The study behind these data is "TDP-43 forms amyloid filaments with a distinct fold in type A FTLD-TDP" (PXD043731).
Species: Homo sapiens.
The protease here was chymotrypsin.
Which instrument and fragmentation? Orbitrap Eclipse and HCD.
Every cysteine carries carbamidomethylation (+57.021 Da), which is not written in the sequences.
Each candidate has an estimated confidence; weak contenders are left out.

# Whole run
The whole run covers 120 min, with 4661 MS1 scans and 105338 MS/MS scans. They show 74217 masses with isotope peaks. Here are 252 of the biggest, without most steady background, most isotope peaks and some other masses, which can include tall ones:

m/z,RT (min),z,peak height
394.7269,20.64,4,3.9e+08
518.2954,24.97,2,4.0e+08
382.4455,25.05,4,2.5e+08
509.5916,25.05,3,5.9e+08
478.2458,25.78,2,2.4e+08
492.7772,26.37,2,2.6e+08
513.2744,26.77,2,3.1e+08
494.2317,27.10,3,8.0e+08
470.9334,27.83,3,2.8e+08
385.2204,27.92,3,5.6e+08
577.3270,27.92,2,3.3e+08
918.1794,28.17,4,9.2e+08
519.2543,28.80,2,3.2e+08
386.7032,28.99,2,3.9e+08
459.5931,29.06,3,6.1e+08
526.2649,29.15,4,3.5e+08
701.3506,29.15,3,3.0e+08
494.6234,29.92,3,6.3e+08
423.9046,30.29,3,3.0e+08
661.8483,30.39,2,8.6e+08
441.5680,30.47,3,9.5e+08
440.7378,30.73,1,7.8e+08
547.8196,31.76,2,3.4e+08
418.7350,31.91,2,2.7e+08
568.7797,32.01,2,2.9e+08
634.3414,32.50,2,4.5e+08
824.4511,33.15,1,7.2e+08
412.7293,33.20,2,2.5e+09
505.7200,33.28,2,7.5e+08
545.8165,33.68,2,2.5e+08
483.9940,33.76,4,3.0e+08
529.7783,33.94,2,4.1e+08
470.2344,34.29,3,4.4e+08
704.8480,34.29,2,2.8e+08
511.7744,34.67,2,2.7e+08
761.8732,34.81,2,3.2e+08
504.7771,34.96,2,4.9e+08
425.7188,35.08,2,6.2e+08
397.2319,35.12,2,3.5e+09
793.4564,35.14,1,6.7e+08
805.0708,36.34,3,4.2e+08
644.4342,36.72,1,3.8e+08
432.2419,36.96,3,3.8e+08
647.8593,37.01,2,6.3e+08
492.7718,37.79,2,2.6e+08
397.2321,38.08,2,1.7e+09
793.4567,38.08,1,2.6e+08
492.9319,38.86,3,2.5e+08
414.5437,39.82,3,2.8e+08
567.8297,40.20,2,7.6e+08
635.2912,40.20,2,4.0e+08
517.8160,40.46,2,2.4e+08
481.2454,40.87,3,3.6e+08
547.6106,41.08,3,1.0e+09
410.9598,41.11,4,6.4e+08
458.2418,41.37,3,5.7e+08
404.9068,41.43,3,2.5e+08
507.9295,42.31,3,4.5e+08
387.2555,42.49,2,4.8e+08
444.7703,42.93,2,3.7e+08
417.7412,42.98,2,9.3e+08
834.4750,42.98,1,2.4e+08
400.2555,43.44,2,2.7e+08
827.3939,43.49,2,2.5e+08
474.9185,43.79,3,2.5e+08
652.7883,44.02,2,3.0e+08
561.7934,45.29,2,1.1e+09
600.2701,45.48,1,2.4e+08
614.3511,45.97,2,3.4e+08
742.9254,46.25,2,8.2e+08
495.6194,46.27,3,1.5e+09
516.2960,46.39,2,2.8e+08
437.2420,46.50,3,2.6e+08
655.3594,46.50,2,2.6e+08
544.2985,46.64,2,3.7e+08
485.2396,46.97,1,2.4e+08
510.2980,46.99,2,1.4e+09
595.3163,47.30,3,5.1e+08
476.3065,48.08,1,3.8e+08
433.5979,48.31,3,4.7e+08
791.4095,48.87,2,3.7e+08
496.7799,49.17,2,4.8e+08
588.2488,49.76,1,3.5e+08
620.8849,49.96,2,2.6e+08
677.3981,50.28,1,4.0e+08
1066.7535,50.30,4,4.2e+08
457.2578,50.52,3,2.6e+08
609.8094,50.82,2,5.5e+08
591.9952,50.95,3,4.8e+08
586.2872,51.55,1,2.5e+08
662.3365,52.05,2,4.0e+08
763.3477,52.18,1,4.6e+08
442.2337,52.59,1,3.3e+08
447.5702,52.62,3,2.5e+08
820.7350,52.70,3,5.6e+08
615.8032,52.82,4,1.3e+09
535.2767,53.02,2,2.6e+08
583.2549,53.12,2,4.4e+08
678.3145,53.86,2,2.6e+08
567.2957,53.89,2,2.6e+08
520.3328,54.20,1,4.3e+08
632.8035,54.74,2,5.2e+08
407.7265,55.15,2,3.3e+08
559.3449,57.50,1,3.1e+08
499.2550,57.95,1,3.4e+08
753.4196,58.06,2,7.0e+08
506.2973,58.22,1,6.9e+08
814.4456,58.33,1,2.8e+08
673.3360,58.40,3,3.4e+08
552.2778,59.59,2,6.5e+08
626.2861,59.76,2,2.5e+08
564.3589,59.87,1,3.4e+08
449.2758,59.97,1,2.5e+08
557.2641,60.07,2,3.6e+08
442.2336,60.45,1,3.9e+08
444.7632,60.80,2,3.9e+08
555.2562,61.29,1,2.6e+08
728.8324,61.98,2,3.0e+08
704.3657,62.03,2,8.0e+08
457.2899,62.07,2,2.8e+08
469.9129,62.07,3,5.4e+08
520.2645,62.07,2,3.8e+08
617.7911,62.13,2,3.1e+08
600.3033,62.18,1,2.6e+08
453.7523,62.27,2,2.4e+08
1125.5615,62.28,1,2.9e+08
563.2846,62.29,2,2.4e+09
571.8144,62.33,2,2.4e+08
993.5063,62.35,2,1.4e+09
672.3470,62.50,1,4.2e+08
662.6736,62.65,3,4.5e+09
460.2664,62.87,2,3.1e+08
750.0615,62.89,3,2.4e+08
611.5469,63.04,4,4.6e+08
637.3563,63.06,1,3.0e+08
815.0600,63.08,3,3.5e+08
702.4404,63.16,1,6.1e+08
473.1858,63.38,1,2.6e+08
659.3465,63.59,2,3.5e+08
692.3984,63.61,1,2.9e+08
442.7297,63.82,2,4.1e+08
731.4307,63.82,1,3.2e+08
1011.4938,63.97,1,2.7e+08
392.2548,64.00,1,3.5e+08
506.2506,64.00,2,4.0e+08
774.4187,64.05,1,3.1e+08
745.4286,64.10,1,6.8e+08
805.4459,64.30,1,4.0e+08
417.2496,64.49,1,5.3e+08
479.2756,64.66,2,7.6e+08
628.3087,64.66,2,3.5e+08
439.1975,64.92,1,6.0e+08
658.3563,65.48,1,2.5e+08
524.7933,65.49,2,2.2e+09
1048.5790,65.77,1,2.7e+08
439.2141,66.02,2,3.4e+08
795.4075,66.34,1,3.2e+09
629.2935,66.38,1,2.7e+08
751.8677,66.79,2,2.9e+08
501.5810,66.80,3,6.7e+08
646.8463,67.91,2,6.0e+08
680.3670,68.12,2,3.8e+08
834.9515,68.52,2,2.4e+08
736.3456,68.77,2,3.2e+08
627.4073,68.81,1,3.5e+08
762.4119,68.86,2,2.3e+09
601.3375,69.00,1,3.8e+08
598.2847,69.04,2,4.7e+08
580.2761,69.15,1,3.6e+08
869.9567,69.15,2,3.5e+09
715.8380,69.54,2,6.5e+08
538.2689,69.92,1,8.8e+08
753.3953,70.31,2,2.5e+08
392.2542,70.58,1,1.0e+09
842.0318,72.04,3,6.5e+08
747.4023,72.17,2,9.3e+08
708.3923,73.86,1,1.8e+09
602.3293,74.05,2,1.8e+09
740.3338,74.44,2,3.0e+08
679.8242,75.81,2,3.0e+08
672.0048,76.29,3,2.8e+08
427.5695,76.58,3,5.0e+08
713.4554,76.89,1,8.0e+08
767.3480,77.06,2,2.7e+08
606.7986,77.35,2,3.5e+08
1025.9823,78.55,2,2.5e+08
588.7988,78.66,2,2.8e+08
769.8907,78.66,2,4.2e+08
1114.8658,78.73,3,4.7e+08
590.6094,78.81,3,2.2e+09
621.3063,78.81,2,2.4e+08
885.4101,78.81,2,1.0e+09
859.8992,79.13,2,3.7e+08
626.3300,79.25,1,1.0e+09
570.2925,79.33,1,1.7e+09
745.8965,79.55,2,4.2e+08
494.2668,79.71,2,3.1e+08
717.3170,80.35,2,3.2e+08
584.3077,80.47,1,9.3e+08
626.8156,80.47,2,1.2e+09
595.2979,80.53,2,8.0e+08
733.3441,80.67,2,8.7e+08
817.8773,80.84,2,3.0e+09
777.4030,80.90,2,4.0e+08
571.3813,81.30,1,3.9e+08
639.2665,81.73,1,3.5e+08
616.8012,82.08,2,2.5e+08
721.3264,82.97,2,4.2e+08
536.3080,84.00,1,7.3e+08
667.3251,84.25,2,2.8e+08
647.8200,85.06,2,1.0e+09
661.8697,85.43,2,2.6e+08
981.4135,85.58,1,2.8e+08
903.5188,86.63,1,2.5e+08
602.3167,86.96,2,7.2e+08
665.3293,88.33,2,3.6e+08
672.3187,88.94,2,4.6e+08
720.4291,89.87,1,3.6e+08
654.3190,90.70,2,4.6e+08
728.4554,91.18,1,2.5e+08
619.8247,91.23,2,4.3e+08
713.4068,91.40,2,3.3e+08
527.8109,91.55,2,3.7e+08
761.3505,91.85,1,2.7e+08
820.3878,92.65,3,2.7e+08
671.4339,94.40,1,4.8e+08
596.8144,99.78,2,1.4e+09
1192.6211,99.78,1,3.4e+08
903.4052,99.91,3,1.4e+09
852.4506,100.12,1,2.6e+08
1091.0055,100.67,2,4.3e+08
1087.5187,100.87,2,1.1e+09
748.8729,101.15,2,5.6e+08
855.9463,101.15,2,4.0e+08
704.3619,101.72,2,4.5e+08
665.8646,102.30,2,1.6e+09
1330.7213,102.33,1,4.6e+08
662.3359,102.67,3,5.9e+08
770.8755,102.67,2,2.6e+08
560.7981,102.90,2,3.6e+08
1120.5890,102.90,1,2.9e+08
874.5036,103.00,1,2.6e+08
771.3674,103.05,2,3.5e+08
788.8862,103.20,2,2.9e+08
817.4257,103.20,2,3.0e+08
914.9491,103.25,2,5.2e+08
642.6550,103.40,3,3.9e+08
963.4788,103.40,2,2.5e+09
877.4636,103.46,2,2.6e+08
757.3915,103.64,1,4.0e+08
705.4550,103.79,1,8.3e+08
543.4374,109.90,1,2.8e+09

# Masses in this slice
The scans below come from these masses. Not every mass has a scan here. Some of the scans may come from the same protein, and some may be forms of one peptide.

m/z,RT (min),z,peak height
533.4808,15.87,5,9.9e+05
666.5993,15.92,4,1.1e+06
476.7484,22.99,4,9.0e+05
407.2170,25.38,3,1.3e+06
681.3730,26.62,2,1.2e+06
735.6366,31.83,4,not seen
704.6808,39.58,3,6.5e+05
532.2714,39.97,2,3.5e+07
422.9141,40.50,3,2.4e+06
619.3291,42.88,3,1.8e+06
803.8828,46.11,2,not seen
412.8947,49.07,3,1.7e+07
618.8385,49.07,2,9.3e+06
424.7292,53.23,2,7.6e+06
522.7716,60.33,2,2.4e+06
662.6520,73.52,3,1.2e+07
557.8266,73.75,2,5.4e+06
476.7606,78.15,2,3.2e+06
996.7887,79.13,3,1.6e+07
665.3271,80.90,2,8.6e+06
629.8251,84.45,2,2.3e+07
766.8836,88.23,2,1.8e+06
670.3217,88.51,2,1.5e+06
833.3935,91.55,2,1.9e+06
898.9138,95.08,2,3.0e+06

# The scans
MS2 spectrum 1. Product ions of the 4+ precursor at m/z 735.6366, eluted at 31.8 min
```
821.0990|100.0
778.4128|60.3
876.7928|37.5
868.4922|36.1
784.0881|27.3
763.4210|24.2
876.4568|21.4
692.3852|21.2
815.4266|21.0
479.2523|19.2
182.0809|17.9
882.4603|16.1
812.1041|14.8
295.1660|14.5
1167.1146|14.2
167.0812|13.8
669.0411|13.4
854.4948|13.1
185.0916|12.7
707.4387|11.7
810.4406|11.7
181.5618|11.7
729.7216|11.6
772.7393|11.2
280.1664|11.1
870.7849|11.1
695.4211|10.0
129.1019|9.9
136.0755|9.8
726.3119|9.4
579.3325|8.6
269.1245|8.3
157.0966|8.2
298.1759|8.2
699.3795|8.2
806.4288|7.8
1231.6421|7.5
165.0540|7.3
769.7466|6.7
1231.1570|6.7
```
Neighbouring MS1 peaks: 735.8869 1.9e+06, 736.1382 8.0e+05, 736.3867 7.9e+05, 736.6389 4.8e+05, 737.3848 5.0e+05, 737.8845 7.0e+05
Leading candidate: IARKPEDRSSEKKPLPGNAEEQPSLY
Confidence: good
Protein: Novel acetylcholine receptor chaperone (TMEM35A, Q53FP2)
Assigned peaks:
182.0809 → y1
295.1660 → y2
479.2523 → y4
695.4211 → b6
810.4406 → b7
699.3795 → b12^2
763.4210 → b13^2
868.4922 → b15^2
579.3325 → b15^3
692.3852 → b19^3
1167.1146 → b21^2
778.4128 → b21^3
821.0990 → b22^3
882.4603 → b24^3
157.0966 → internal-PS-CO
167.0812 → internal-PS-H2O
185.0916 → internal-PS
269.1245 → internal-PGN
280.1664 → internal-PSL-H2O
298.1759 → internal-PSL
136.0755 → immonium Y

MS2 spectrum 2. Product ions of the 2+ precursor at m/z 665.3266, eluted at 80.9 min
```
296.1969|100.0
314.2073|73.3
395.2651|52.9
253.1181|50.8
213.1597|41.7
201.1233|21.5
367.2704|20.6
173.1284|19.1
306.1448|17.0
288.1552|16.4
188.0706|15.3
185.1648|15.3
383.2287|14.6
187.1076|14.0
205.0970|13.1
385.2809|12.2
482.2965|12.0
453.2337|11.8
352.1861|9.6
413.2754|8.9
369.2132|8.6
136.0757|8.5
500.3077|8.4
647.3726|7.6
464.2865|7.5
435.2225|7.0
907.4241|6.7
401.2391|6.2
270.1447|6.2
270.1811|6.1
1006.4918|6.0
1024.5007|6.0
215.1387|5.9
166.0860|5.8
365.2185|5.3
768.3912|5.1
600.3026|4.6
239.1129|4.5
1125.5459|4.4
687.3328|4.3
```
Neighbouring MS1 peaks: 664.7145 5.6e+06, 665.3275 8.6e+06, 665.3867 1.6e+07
Leading candidate: THPPLYESVTW
Confidence: good
Protein: Carbonic anhydrase 1 (CA1, P00915)
Assigned peaks:
205.0970 → y1
306.1448 → y2
239.1129 → b2
1024.5007 → b9
1125.5459 → b10
907.4241 → b8-H2O
1006.4918 → b9-H2O
136.0757 → immonium Y

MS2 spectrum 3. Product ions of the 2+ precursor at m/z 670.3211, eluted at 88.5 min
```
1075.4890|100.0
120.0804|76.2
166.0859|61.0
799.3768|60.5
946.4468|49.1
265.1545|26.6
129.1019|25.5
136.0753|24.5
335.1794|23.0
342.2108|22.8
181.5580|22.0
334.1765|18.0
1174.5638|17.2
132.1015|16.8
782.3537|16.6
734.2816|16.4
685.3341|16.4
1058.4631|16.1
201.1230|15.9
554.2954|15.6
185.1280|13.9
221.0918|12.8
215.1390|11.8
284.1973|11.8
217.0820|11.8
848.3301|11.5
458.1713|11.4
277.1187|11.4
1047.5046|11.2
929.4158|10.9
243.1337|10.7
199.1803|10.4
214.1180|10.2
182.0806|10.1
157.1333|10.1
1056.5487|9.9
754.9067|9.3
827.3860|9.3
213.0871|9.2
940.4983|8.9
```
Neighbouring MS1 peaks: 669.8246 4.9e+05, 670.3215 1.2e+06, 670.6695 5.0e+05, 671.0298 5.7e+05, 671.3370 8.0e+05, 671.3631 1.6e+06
Leading candidate: KVNPDMNFEVF
Confidence: firm
Protein: Ras-related GTP-binding protein C (RRAGC, Q9HB90)
Assigned peaks:
166.0859 → y1
265.1545 → y2
342.2108 → b3
554.2954 → b5
685.3341 → b6
799.3768 → b7
946.4468 → b8
1075.4890 → b9
1174.5638 → b10
782.3537 → b7-NH3
929.4158 → b8-NH3
1058.4631 → b9-NH3
213.0871 → internal-PD
214.1180 → internal-VN
277.1187 → internal-FE
458.1713 → internal-NPDM
734.2816 → internal-PDMNFE
120.0804 → immonium F

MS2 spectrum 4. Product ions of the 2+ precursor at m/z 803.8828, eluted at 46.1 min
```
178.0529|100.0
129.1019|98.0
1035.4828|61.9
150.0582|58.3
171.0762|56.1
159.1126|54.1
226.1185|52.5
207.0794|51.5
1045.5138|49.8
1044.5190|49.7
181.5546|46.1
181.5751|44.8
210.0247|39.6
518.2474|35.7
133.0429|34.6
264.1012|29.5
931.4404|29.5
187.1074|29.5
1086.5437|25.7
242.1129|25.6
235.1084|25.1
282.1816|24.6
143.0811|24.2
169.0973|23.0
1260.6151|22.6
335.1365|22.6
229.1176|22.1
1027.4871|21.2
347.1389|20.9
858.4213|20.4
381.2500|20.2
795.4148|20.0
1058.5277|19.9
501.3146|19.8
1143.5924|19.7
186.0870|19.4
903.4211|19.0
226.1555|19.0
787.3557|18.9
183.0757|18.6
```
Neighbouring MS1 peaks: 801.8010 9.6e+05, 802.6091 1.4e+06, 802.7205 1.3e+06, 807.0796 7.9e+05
Leading candidate: SVCSSNKPAIVEAGGM
Confidence: firm
Protein: Catenin beta-1 (CTNNB1, P35222)
Assigned peaks:
150.0582 → y1
207.0794 → y2
264.1012 → y3
335.1365 → y4
1086.5437 → y11
1260.6151 → y13
187.1074 → b2
347.1389 → b3
931.4404 → b9
1044.5190 → b10
1143.5924 → b11
169.0973 → b2-H2O
1027.4871 → b10-NH3
159.1126 → a2
186.0870 → internal-AGG
282.1816 → internal-PAI
381.2500 → internal-PAIV
133.0429 → immonium C(cam)
1045.5138 → b10 M+1

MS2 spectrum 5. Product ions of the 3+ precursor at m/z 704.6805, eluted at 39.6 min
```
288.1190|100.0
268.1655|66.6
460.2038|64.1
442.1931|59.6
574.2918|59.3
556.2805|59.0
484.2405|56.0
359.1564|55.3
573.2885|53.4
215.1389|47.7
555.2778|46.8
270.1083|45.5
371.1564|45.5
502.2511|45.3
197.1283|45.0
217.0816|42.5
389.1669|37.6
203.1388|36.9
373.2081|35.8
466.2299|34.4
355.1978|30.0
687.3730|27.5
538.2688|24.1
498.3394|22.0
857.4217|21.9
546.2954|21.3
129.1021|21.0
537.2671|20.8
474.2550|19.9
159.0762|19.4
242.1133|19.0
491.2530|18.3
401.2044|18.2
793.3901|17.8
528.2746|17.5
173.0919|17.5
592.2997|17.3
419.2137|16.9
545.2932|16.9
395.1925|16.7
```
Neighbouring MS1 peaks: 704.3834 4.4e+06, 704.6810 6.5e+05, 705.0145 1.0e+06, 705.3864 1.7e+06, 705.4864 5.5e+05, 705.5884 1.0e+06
Leading candidate: GGGVGAGAGGGCGPGGADSSKPRIL
Confidence: tentative
Protein: Ras-related GTP-binding protein C (RRAGC, Q9HB90), if the peptide is right
Assigned peaks:
498.3394 → y4
793.3901 → y17^2
857.4217 → y19^2

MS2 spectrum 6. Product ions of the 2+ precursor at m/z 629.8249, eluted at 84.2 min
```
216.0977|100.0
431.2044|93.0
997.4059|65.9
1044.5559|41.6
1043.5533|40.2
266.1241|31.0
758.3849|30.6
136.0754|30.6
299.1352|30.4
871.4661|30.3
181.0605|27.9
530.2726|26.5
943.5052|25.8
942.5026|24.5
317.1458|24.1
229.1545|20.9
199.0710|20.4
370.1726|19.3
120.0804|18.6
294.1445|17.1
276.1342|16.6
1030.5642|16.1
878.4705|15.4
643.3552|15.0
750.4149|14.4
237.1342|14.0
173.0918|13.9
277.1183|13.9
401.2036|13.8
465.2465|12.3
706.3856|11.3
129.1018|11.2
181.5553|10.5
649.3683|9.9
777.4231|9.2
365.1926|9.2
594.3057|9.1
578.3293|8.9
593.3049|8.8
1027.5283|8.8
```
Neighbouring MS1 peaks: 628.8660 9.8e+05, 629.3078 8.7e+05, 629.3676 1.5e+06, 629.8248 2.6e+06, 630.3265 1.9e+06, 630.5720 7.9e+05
Leading candidate: SQTALDIVHQF
Confidence: firm
Protein: Caskin-1 (CASKIN1, Q8WXD9)
Assigned peaks:
294.1445 → y2
431.2044 → y3
530.2726 → y4
643.3552 → y5
758.3849 → y6
871.4661 → y7
942.5026 → y8
1043.5533 → y9
216.0977 → b2
317.1458 → b3
276.1342 → y2-H2O
277.1183 → y2-NH3
199.0710 → b2-NH3
299.1352 → b3-H2O
370.1726 → b4-H2O
173.0918 → internal-TA
237.1342 → internal-VH
266.1241 → internal-HQ
365.1926 → internal-VHQ
401.2036 → internal-TALD
465.2465 → internal-DIVH
120.0804 → immonium F
943.5052 → y8 M+1
1044.5559 → y9 M+1

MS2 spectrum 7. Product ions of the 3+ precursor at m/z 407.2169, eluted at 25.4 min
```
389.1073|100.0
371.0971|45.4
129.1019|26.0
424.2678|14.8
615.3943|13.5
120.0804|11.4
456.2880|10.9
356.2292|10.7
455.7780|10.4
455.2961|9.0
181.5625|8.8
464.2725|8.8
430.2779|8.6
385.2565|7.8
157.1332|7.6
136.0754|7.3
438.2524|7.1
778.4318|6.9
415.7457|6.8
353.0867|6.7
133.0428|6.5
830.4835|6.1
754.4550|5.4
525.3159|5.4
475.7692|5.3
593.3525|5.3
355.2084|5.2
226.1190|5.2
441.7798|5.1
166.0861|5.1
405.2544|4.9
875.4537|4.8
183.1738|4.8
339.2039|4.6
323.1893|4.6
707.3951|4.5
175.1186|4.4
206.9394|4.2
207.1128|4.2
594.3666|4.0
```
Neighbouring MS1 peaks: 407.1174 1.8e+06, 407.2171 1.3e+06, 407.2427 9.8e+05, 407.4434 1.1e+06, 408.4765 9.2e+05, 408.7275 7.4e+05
Leading candidate: ALCPANHAPLR
Confidence: good
Protein: Catenin beta-1 (CTNNB1, P35222)
Assigned peaks:
175.1186 → y1
385.2565 → y3
456.2880 → y4
593.3525 → y5
707.3951 → y6
778.4318 → y7
157.1332 → a2
133.0428 → immonium C(cam)

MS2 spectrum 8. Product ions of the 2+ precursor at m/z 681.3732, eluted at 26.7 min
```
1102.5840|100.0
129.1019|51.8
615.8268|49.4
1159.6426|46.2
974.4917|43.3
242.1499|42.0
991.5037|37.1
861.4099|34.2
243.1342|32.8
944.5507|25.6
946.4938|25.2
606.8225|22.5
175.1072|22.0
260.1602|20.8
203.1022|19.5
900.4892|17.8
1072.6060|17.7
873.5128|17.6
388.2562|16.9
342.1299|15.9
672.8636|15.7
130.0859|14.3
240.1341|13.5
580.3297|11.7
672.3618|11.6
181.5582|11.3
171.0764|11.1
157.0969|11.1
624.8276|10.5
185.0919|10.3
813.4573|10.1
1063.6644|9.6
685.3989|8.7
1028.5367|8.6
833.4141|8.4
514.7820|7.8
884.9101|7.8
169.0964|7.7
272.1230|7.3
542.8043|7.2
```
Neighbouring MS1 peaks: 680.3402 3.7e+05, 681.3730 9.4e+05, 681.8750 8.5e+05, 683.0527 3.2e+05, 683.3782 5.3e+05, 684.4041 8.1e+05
Leading candidate: TTSQASREIKQL
Confidence: firm
Protein: Caskin-1 (CASKIN1, Q8WXD9) (or a close relative)
Assigned peaks:
260.1602 → y2
388.2562 → y3
873.5128 → y7
944.5507 → y8
1072.6060 → y9
1159.6426 → y10
580.3297 → y10^2
203.1022 → b2
861.4099 → b8
974.4917 → b9
1102.5840 → b10
615.8268 → b11^2
242.1499 → y2-H2O
243.1342 → y2-NH3
185.0919 → b2-H2O
272.1230 → b3-H2O
606.8225 → b11-H2O^2
175.1072 → a2
833.4141 → a8
946.4938 → a9
672.3618 → prec-H2O^2
672.8636 → prec-NH3^2

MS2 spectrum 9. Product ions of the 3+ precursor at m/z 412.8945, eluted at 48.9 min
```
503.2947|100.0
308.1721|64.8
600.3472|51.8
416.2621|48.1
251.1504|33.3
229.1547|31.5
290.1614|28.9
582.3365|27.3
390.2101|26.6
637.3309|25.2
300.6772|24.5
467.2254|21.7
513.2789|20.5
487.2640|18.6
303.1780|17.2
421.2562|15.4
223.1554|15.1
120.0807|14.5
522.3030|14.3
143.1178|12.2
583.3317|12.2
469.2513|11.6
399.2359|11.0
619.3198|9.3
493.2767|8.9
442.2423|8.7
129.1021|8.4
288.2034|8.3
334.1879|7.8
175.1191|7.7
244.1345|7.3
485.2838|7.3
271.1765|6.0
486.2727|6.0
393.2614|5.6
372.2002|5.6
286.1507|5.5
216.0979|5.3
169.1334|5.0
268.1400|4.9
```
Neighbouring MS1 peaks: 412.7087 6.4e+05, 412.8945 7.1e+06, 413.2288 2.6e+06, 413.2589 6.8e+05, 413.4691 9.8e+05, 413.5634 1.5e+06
Leading candidate: GLHLTDPSQRL
Confidence: firm
Protein: Catenin beta-1 (CTNNB1, P35222)
Assigned peaks:
288.2034 → y2
416.2621 → y3
503.2947 → y4
600.3472 → y5
300.6772 → y5^2
308.1721 → b3
421.2562 → b4
522.3030 → b5
637.3309 → b6
271.1765 → y2-NH3
399.2359 → y3-NH3
485.2838 → y4-H2O
486.2727 → y4-NH3
582.3365 → y5-H2O
290.1614 → b3-H2O
619.3198 → b6-H2O
143.1178 → a2
393.2614 → a4
216.0979 → internal-SQ
223.1554 → internal-LH-CO
251.1504 → internal-LH
372.2002 → internal-SQR
467.2254 → internal-HLTD
469.2513 → internal-PSQR

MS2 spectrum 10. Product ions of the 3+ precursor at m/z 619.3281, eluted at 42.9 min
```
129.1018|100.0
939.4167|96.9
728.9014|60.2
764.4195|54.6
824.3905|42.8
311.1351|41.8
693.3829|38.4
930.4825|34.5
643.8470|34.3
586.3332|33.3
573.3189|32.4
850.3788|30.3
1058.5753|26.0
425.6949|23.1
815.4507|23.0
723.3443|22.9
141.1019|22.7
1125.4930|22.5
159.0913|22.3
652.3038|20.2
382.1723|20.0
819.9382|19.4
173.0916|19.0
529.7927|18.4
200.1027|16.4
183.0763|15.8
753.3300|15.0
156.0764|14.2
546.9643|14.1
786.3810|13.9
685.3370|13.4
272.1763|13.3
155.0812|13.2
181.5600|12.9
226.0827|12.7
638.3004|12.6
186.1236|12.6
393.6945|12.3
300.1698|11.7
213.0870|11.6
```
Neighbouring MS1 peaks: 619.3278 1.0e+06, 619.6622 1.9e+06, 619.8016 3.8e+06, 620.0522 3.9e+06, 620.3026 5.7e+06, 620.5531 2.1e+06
Leading candidate: EAQAAVDIKDNKGMRPL
Confidence: firm
Protein: Caskin-1 (CASKIN1, Q8WXD9)
Assigned peaks:
573.3189 → y5
815.4507 → y7
930.4825 → y8
1058.5753 → y9
529.7927 → y9^2
586.3332 → y10^2
643.8470 → y11^2
693.3829 → y12^2
728.9014 → y13^2
764.4195 → y14^2
819.9382 → y15-NH3^2
183.0763 → b2-H2O
311.1351 → b3-H2O
382.1723 → b4-H2O
173.0916 → a2
186.1236 → internal-KG
200.1027 → internal-AQ

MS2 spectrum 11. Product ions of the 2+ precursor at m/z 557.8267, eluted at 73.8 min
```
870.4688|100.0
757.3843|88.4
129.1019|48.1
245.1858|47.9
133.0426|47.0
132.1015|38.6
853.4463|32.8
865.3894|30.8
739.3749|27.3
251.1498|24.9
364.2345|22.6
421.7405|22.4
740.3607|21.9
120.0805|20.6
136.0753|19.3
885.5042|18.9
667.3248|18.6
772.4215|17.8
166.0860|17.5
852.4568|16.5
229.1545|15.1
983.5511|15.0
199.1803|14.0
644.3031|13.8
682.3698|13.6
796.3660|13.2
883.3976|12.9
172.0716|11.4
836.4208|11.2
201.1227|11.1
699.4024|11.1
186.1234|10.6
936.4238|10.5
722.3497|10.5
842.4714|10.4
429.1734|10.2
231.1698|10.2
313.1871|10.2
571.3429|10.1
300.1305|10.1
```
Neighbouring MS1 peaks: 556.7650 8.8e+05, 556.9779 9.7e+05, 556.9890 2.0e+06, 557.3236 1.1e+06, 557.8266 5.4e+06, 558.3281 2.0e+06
Leading candidate: GNQESKLIIL
Confidence: firm
Protein: Catenin beta-1 (CTNNB1, P35222) (or a close relative)
Assigned peaks:
132.1015 → y1
245.1858 → y2
172.0716 → b2
300.1305 → b3
429.1734 → b4
644.3031 → b6
757.3843 → b7
870.4688 → b8
983.5511 → b9
739.3749 → b7-H2O
740.3607 → b7-NH3
852.4568 → b8-H2O
853.4463 → b8-NH3
842.4714 → a8

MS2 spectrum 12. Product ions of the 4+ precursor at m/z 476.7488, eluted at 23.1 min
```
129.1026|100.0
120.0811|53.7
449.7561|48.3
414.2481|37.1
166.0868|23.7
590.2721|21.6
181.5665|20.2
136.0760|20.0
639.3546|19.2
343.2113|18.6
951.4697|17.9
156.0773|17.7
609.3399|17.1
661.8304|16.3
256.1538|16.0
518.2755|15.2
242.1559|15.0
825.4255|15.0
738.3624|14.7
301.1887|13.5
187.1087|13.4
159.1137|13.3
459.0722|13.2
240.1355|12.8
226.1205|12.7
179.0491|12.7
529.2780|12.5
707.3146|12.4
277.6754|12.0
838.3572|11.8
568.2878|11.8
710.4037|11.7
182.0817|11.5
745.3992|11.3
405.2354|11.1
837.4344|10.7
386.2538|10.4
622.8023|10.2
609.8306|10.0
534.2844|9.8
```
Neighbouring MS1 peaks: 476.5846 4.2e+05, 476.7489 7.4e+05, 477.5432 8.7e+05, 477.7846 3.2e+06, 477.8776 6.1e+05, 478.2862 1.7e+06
Leading candidate: SVRAPAGADKNVNRSQSF
Confidence: firm
Protein: Caskin-1 (CASKIN1, Q8WXD9)
Assigned peaks:
166.0868 → y1
738.3624 → y6
837.4344 → y7
951.4697 → y8
661.8304 → y12^2
187.1087 → b2
343.2113 → b3
414.2481 → b4
256.1538 → b5^2
639.3546 → b7
710.4037 → b8
825.4255 → b9
534.2844 → b11^2
159.1137 → a2
386.2538 → a4
226.1205 → internal-PAG
240.1355 → internal-APA
120.0811 → immonium F

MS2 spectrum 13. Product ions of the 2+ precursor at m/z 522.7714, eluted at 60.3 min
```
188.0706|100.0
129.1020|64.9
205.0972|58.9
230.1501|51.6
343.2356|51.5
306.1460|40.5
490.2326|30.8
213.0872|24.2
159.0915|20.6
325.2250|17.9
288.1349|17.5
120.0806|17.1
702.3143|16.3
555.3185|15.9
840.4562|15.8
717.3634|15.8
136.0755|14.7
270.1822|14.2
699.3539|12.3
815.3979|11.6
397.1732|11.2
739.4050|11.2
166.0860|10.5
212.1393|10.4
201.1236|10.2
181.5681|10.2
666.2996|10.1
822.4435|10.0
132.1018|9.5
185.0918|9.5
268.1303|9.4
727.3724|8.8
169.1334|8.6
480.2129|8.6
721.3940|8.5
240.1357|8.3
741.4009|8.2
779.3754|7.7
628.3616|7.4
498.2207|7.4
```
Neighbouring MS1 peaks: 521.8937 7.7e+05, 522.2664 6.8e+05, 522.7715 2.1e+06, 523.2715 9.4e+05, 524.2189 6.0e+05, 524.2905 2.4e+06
Leading candidate: TKIPDPSTW
Confidence: firm
Protein: Phosphoserine aminotransferase (PSAT1, Q9Y617)
Assigned peaks:
205.0972 → y1
306.1460 → y2
490.2326 → y4
702.3143 → y6
815.3979 → y7
230.1501 → b2
343.2356 → b3
555.3185 → b5
739.4050 → b7
840.4562 → b8
288.1349 → y2-H2O
212.1393 → b2-H2O
325.2250 → b3-H2O
721.3940 → b7-H2O
822.4435 → b8-H2O
185.0918 → internal-PS
213.0872 → internal-PD
397.1732 → internal-PDPS
498.2207 → internal-PDPST
159.0915 → immonium W

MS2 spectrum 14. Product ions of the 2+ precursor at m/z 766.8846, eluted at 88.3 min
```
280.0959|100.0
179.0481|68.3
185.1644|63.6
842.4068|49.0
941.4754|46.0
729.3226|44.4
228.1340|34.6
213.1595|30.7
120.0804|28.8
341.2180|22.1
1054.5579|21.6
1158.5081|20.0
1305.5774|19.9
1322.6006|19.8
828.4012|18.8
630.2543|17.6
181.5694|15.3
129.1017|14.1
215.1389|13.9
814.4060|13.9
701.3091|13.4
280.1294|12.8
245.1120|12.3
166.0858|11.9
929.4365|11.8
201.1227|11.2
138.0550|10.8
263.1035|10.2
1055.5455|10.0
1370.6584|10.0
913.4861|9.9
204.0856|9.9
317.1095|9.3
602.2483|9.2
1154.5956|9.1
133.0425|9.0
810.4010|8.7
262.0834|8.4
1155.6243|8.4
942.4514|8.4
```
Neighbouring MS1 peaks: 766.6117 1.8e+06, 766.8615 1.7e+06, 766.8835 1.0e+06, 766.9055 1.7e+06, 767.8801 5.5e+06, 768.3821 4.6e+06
Leading candidate: VQLLGSDDINVVTC
Confidence: firm
Protein: Catenin beta-1 (CTNNB1, P35222)
Assigned peaks:
179.0481 → y1
280.0959 → y2
228.1340 → b2
341.2180 → b3
828.4012 → b8
941.4754 → b9
1055.5455 → b10
1154.5956 → b11
262.0834 → y2-H2O
810.4010 → b8-H2O
133.0425 → immonium C(cam)

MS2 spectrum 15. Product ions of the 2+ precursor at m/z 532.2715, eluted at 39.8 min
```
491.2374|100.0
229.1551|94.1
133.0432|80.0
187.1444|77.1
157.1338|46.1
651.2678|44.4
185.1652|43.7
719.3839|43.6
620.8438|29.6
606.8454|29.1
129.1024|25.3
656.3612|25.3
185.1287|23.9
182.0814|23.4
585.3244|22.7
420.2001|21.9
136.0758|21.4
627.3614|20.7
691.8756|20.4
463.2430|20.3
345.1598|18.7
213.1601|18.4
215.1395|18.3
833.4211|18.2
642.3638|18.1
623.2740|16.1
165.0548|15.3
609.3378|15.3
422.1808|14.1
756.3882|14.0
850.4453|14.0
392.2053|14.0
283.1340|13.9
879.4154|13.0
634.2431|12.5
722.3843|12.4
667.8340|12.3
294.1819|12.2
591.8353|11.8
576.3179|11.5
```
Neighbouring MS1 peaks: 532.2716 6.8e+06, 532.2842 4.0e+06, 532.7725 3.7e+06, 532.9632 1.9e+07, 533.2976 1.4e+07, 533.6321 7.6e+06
Leading candidate: ALCPANHAPL
Confidence: good
Protein: Catenin beta-1 (CTNNB1, P35222) (or a close relative)
Assigned peaks:
229.1551 → y2
719.3839 → y7
879.4154 → y8
185.1287 → b2
345.1598 → b3
157.1338 → a2
420.2001 → internal-PANH
491.2374 → internal-PANHA
133.0432 → immonium C(cam)

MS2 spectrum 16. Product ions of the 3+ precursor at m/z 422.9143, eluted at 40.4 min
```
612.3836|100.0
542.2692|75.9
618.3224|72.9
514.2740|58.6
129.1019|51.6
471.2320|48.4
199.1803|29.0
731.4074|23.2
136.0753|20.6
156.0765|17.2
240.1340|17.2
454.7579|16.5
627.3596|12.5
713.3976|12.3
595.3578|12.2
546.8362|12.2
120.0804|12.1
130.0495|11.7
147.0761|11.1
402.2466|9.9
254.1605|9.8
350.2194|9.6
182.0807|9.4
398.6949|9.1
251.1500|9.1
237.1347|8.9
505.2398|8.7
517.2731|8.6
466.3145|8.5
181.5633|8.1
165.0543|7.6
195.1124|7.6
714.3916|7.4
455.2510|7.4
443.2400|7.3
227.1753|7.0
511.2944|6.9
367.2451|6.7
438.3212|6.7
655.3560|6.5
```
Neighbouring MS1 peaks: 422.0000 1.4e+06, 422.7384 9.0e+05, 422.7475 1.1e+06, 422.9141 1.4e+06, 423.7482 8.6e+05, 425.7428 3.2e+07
Leading candidate: REQGAIPRLVQ
Confidence: firm
Protein: Catenin beta-1 (CTNNB1, P35222)
Assigned peaks:
147.0761 → y1
612.3836 → y5
471.2320 → b4
542.2692 → b5
655.3560 → b6
454.7579 → b8^2
511.2944 → b9^2
130.0495 → y1-NH3
595.3578 → y5-NH3
443.2400 → a4
514.2740 → a5
627.3596 → a6
367.2451 → internal-IPR
466.3145 → internal-PRLV

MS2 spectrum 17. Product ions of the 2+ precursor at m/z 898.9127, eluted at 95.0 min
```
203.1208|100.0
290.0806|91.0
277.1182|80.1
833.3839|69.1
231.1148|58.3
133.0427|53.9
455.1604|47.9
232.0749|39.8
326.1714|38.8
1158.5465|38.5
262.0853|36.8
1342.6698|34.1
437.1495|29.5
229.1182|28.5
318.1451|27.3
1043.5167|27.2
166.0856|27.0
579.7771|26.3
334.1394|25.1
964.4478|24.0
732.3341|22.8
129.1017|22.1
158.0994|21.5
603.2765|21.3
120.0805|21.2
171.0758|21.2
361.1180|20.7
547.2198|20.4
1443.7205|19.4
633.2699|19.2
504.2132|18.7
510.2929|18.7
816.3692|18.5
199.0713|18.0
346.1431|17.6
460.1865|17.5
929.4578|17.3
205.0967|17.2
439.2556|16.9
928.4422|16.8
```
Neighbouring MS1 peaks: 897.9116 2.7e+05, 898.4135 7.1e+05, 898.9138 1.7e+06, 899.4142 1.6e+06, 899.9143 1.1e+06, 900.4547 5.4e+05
Leading candidate: MVDNSGKTPLDLACEF
Confidence: firm
Protein: Caskin-1 (CASKIN1, Q8WXD9)
Assigned peaks:
166.0856 → y1
455.1604 → y3
964.4478 → y8
231.1148 → b2
346.1431 → b3
460.1865 → b4
547.2198 → b5
732.3341 → b7
833.3839 → b8
1043.5167 → b10
1158.5465 → b11
579.7771 → b11^2
1342.6698 → b13
816.3692 → b15^2
277.1182 → y2-H2O
437.1495 → y3-H2O
203.1208 → a2
318.1451 → a3
229.1182 → internal-LD
232.0749 → internal-AC
262.0853 → internal-CE-CO
290.0806 → internal-CE
326.1714 → internal-PLD
361.1180 → internal-ACE
439.2556 → internal-PLDL
510.2929 → internal-PLDLA
120.0805 → immonium F
133.0427 → immonium C(cam)

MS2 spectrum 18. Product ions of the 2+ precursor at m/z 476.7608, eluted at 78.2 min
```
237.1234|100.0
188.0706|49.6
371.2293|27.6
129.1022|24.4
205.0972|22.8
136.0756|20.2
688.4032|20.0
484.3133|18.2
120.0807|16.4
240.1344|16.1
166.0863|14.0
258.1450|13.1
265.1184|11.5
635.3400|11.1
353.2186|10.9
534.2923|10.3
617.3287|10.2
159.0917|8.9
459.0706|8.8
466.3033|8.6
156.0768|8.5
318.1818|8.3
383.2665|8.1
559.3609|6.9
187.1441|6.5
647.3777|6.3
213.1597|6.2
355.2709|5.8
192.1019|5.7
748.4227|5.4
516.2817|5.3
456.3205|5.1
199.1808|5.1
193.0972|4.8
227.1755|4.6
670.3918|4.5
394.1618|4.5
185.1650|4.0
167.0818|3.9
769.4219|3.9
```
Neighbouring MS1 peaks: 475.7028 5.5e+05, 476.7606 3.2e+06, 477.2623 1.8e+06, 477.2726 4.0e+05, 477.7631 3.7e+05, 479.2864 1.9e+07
Leading candidate: TYEKLLW
Confidence: firm
Protein: Catenin beta-1 (CTNNB1, P35222)
Assigned peaks:
205.0972 → y1
318.1818 → y2
559.3609 → y4
688.4032 → y5
265.1184 → b2
394.1618 → b3
635.3400 → b5
748.4227 → b6
670.3918 → y5-H2O
617.3287 → b5-H2O
237.1234 → a2
199.1808 → internal-LL-CO
227.1755 → internal-LL
240.1344 → internal-EK-H2O
258.1450 → internal-EK
353.2186 → internal-EKL-H2O
355.2709 → internal-KLL
371.2293 → internal-EKL
484.3133 → internal-EKLL
534.2923 → internal-YEKL
136.0756 → immonium Y
159.0917 → immonium W

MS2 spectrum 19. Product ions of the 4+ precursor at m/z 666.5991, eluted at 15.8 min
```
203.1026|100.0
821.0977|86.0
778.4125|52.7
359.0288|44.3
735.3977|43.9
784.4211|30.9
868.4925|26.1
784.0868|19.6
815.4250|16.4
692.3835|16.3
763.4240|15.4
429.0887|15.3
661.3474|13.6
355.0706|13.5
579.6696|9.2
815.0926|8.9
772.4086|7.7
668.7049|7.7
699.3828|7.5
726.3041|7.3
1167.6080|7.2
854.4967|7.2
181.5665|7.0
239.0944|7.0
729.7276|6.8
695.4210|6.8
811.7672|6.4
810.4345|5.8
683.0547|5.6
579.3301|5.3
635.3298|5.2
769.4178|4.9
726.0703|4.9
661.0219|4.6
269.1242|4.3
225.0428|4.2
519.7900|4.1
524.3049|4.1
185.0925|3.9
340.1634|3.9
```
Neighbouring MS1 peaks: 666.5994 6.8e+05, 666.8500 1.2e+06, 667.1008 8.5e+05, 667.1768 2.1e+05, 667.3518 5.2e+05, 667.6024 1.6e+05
Relative to scan 1, this peptide measures about 276.15 Da lighter. Shared peaks include scan 1's b6, b12^2, b13^2, b15^2, b15^3, b19^3, b21^3 and b22^3. Shifted by that mass: that scan's y4 to 203.1026 (y2 here).
Leading candidate: IARKPEDRSSEKKPLPGNAEEQPS
Confidence: good
Protein: Novel acetylcholine receptor chaperone (TMEM35A, Q53FP2)
Assigned peaks:
203.1026 → y2
695.4210 → b6
635.3298 → b11^2
699.3828 → b12^2
763.4240 → b13^2
868.4925 → b15^2
579.3301 → b15^3
668.7049 → b18^3
692.3835 → b19^3
735.3977 → b20^3
778.4125 → b21^3
821.0977 → b22^3
185.0925 → y2-H2O
269.1242 → internal-PGN
340.1634 → internal-PGNA
579.6696 → b15^3 M+1

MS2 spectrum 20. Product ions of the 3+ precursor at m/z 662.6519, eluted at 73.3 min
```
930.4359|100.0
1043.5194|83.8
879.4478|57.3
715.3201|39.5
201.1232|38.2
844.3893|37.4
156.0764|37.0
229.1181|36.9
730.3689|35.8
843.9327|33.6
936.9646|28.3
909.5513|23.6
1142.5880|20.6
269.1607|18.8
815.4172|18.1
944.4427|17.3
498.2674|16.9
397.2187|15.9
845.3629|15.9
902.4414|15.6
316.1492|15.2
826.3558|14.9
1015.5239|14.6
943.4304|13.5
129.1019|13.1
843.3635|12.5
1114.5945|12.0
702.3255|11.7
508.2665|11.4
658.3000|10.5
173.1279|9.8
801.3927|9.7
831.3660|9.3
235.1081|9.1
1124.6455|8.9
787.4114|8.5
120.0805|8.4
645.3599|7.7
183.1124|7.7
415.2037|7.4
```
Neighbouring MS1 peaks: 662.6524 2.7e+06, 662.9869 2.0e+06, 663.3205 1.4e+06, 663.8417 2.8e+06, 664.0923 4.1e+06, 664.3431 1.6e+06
Leading candidate: VEGVRMEEIVEGCTGALH
Confidence: firm
Protein: Catenin beta-1 (CTNNB1, P35222)
Assigned peaks:
156.0764 → y1
269.1607 → y2
397.2187 → y4
498.2674 → y5
658.3000 → y6
715.3201 → y7
943.4304 → y9
229.1181 → b2
801.3927 → b7
930.4359 → b8
1043.5194 → b9
1142.5880 → b10
826.3558 → y8-H2O
201.1232 → a2
902.4414 → a8
1015.5239 → a9
1114.5945 → a10

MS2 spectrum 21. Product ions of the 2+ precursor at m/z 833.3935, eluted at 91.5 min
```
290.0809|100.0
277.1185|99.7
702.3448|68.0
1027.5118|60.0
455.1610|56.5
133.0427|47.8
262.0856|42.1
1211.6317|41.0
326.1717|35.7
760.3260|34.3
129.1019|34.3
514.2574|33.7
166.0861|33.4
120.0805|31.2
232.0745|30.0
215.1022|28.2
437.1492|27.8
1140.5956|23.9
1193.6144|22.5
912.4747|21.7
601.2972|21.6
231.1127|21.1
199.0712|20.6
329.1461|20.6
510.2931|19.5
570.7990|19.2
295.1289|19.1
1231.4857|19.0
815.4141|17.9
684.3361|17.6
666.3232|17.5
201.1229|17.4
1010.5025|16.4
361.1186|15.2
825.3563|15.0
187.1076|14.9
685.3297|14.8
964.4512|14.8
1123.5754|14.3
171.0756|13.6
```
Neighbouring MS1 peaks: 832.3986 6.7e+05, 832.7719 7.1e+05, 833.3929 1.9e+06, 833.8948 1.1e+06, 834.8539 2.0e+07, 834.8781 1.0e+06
Relative to scan 17, this peptide measures about 131.04 Da lighter. Recurring here: scan 17's y1, y3 and y8. Moved by the same mass: that scan's b3 to 215.1022 (b2 here), b4 to 329.1461 (b3 here), b7 to 601.2972 (b6 here), b8 to 702.3448 (b7 here), b10 to 912.4747 (b9 here).
Leading candidate: VDNSGKTPLDLACEF
Confidence: firm
Protein: Caskin-1 (CASKIN1, Q8WXD9)
Assigned peaks:
166.0861 → y1
295.1289 → y2
455.1610 → y3
964.4512 → y8
215.1022 → b2
329.1461 → b3
601.2972 → b6
702.3448 → b7
912.4747 → b9
1027.5118 → b10
514.2574 → b10^2
1140.5956 → b11
570.7990 → b11^2
1211.6317 → b12
277.1185 → y2-H2O
437.1492 → y3-H2O
684.3361 → b7-H2O
1123.5754 → b11-NH3
1193.6144 → b12-H2O
187.1076 → a2
232.0745 → internal-AC
262.0856 → internal-CE-CO
290.0809 → internal-CE
326.1717 → internal-PLD
361.1186 → internal-ACE
510.2931 → internal-PLDLA
120.0805 → immonium F
133.0427 → immonium C(cam)

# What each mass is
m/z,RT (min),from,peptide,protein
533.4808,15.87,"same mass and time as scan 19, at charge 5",IARKPEDRSSEKKPLPGNAEEQPS,TMEM35A
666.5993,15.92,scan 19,IARKPEDRSSEKKPLPGNAEEQPS,TMEM35A
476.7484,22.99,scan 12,SVRAPAGADKNVNRSQSF,CASKIN1
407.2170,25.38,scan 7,ALCPANHAPLR,CTNNB1
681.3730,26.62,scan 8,TTSQASREIKQL,CASKIN1 (or a close relative)
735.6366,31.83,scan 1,IARKPEDRSSEKKPLPGNAEEQPSLY,TMEM35A
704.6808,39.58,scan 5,GGGVGAGAGGGCGPGGADSSKPRIL (uncertain),"RRAGC, if the peptide is right"
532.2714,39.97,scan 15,ALCPANHAPL,CTNNB1 (or a close relative)
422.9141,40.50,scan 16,REQGAIPRLVQ,CTNNB1
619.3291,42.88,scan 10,EAQAAVDIKDNKGMRPL,CASKIN1
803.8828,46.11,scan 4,SVCSSNKPAIVEAGGM,CTNNB1
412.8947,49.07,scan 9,GLHLTDPSQRL,CTNNB1
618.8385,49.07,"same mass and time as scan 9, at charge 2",GLHLTDPSQRL,CTNNB1
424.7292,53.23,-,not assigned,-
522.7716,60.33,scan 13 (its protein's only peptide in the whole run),TKIPDPSTW,PSAT1 (rests on one peptide)
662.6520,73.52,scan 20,VEGVRMEEIVEGCTGALH,CTNNB1
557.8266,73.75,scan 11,GNQESKLIIL,CTNNB1 (or a close relative)
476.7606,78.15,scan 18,TYEKLLW,CTNNB1
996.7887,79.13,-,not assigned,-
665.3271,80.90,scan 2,THPPLYESVTW,CA1
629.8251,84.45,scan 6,SQTALDIVHQF,CASKIN1
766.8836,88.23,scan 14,VQLLGSDDINVVTC,CTNNB1
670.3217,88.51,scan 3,KVNPDMNFEVF,RRAGC
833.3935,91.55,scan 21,VDNSGKTPLDLACEF,CASKIN1
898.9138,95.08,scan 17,MVDNSGKTPLDLACEF,CASKIN1

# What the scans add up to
- Scans 1 and 19: 2 peptides of Novel acetylcholine receptor chaperone (TMEM35A, Q53FP2). These scans cover residues 131-156 of its 167 residues.
- Scans 4, 7, 9, 11, 14, 15, 16, 18 and 20: 9 peptides of Catenin beta-1 (CTNNB1, P35222). These scans cover residues 307-316, 332-338, 348-363, 367-377, 406-419, 518-538 and 561-578 of its 781 residues. 2 of the peptides could also come from a close relative.
- Scans 6, 8, 10, 12, 17 and 21: 6 peptides of Caskin-1 (CASKIN1, Q8WXD9). These scans cover residues 70-86, 143-158, 254-276 and 919-936 of its 1431 residues. 1 of the peptides could also come from a close relative.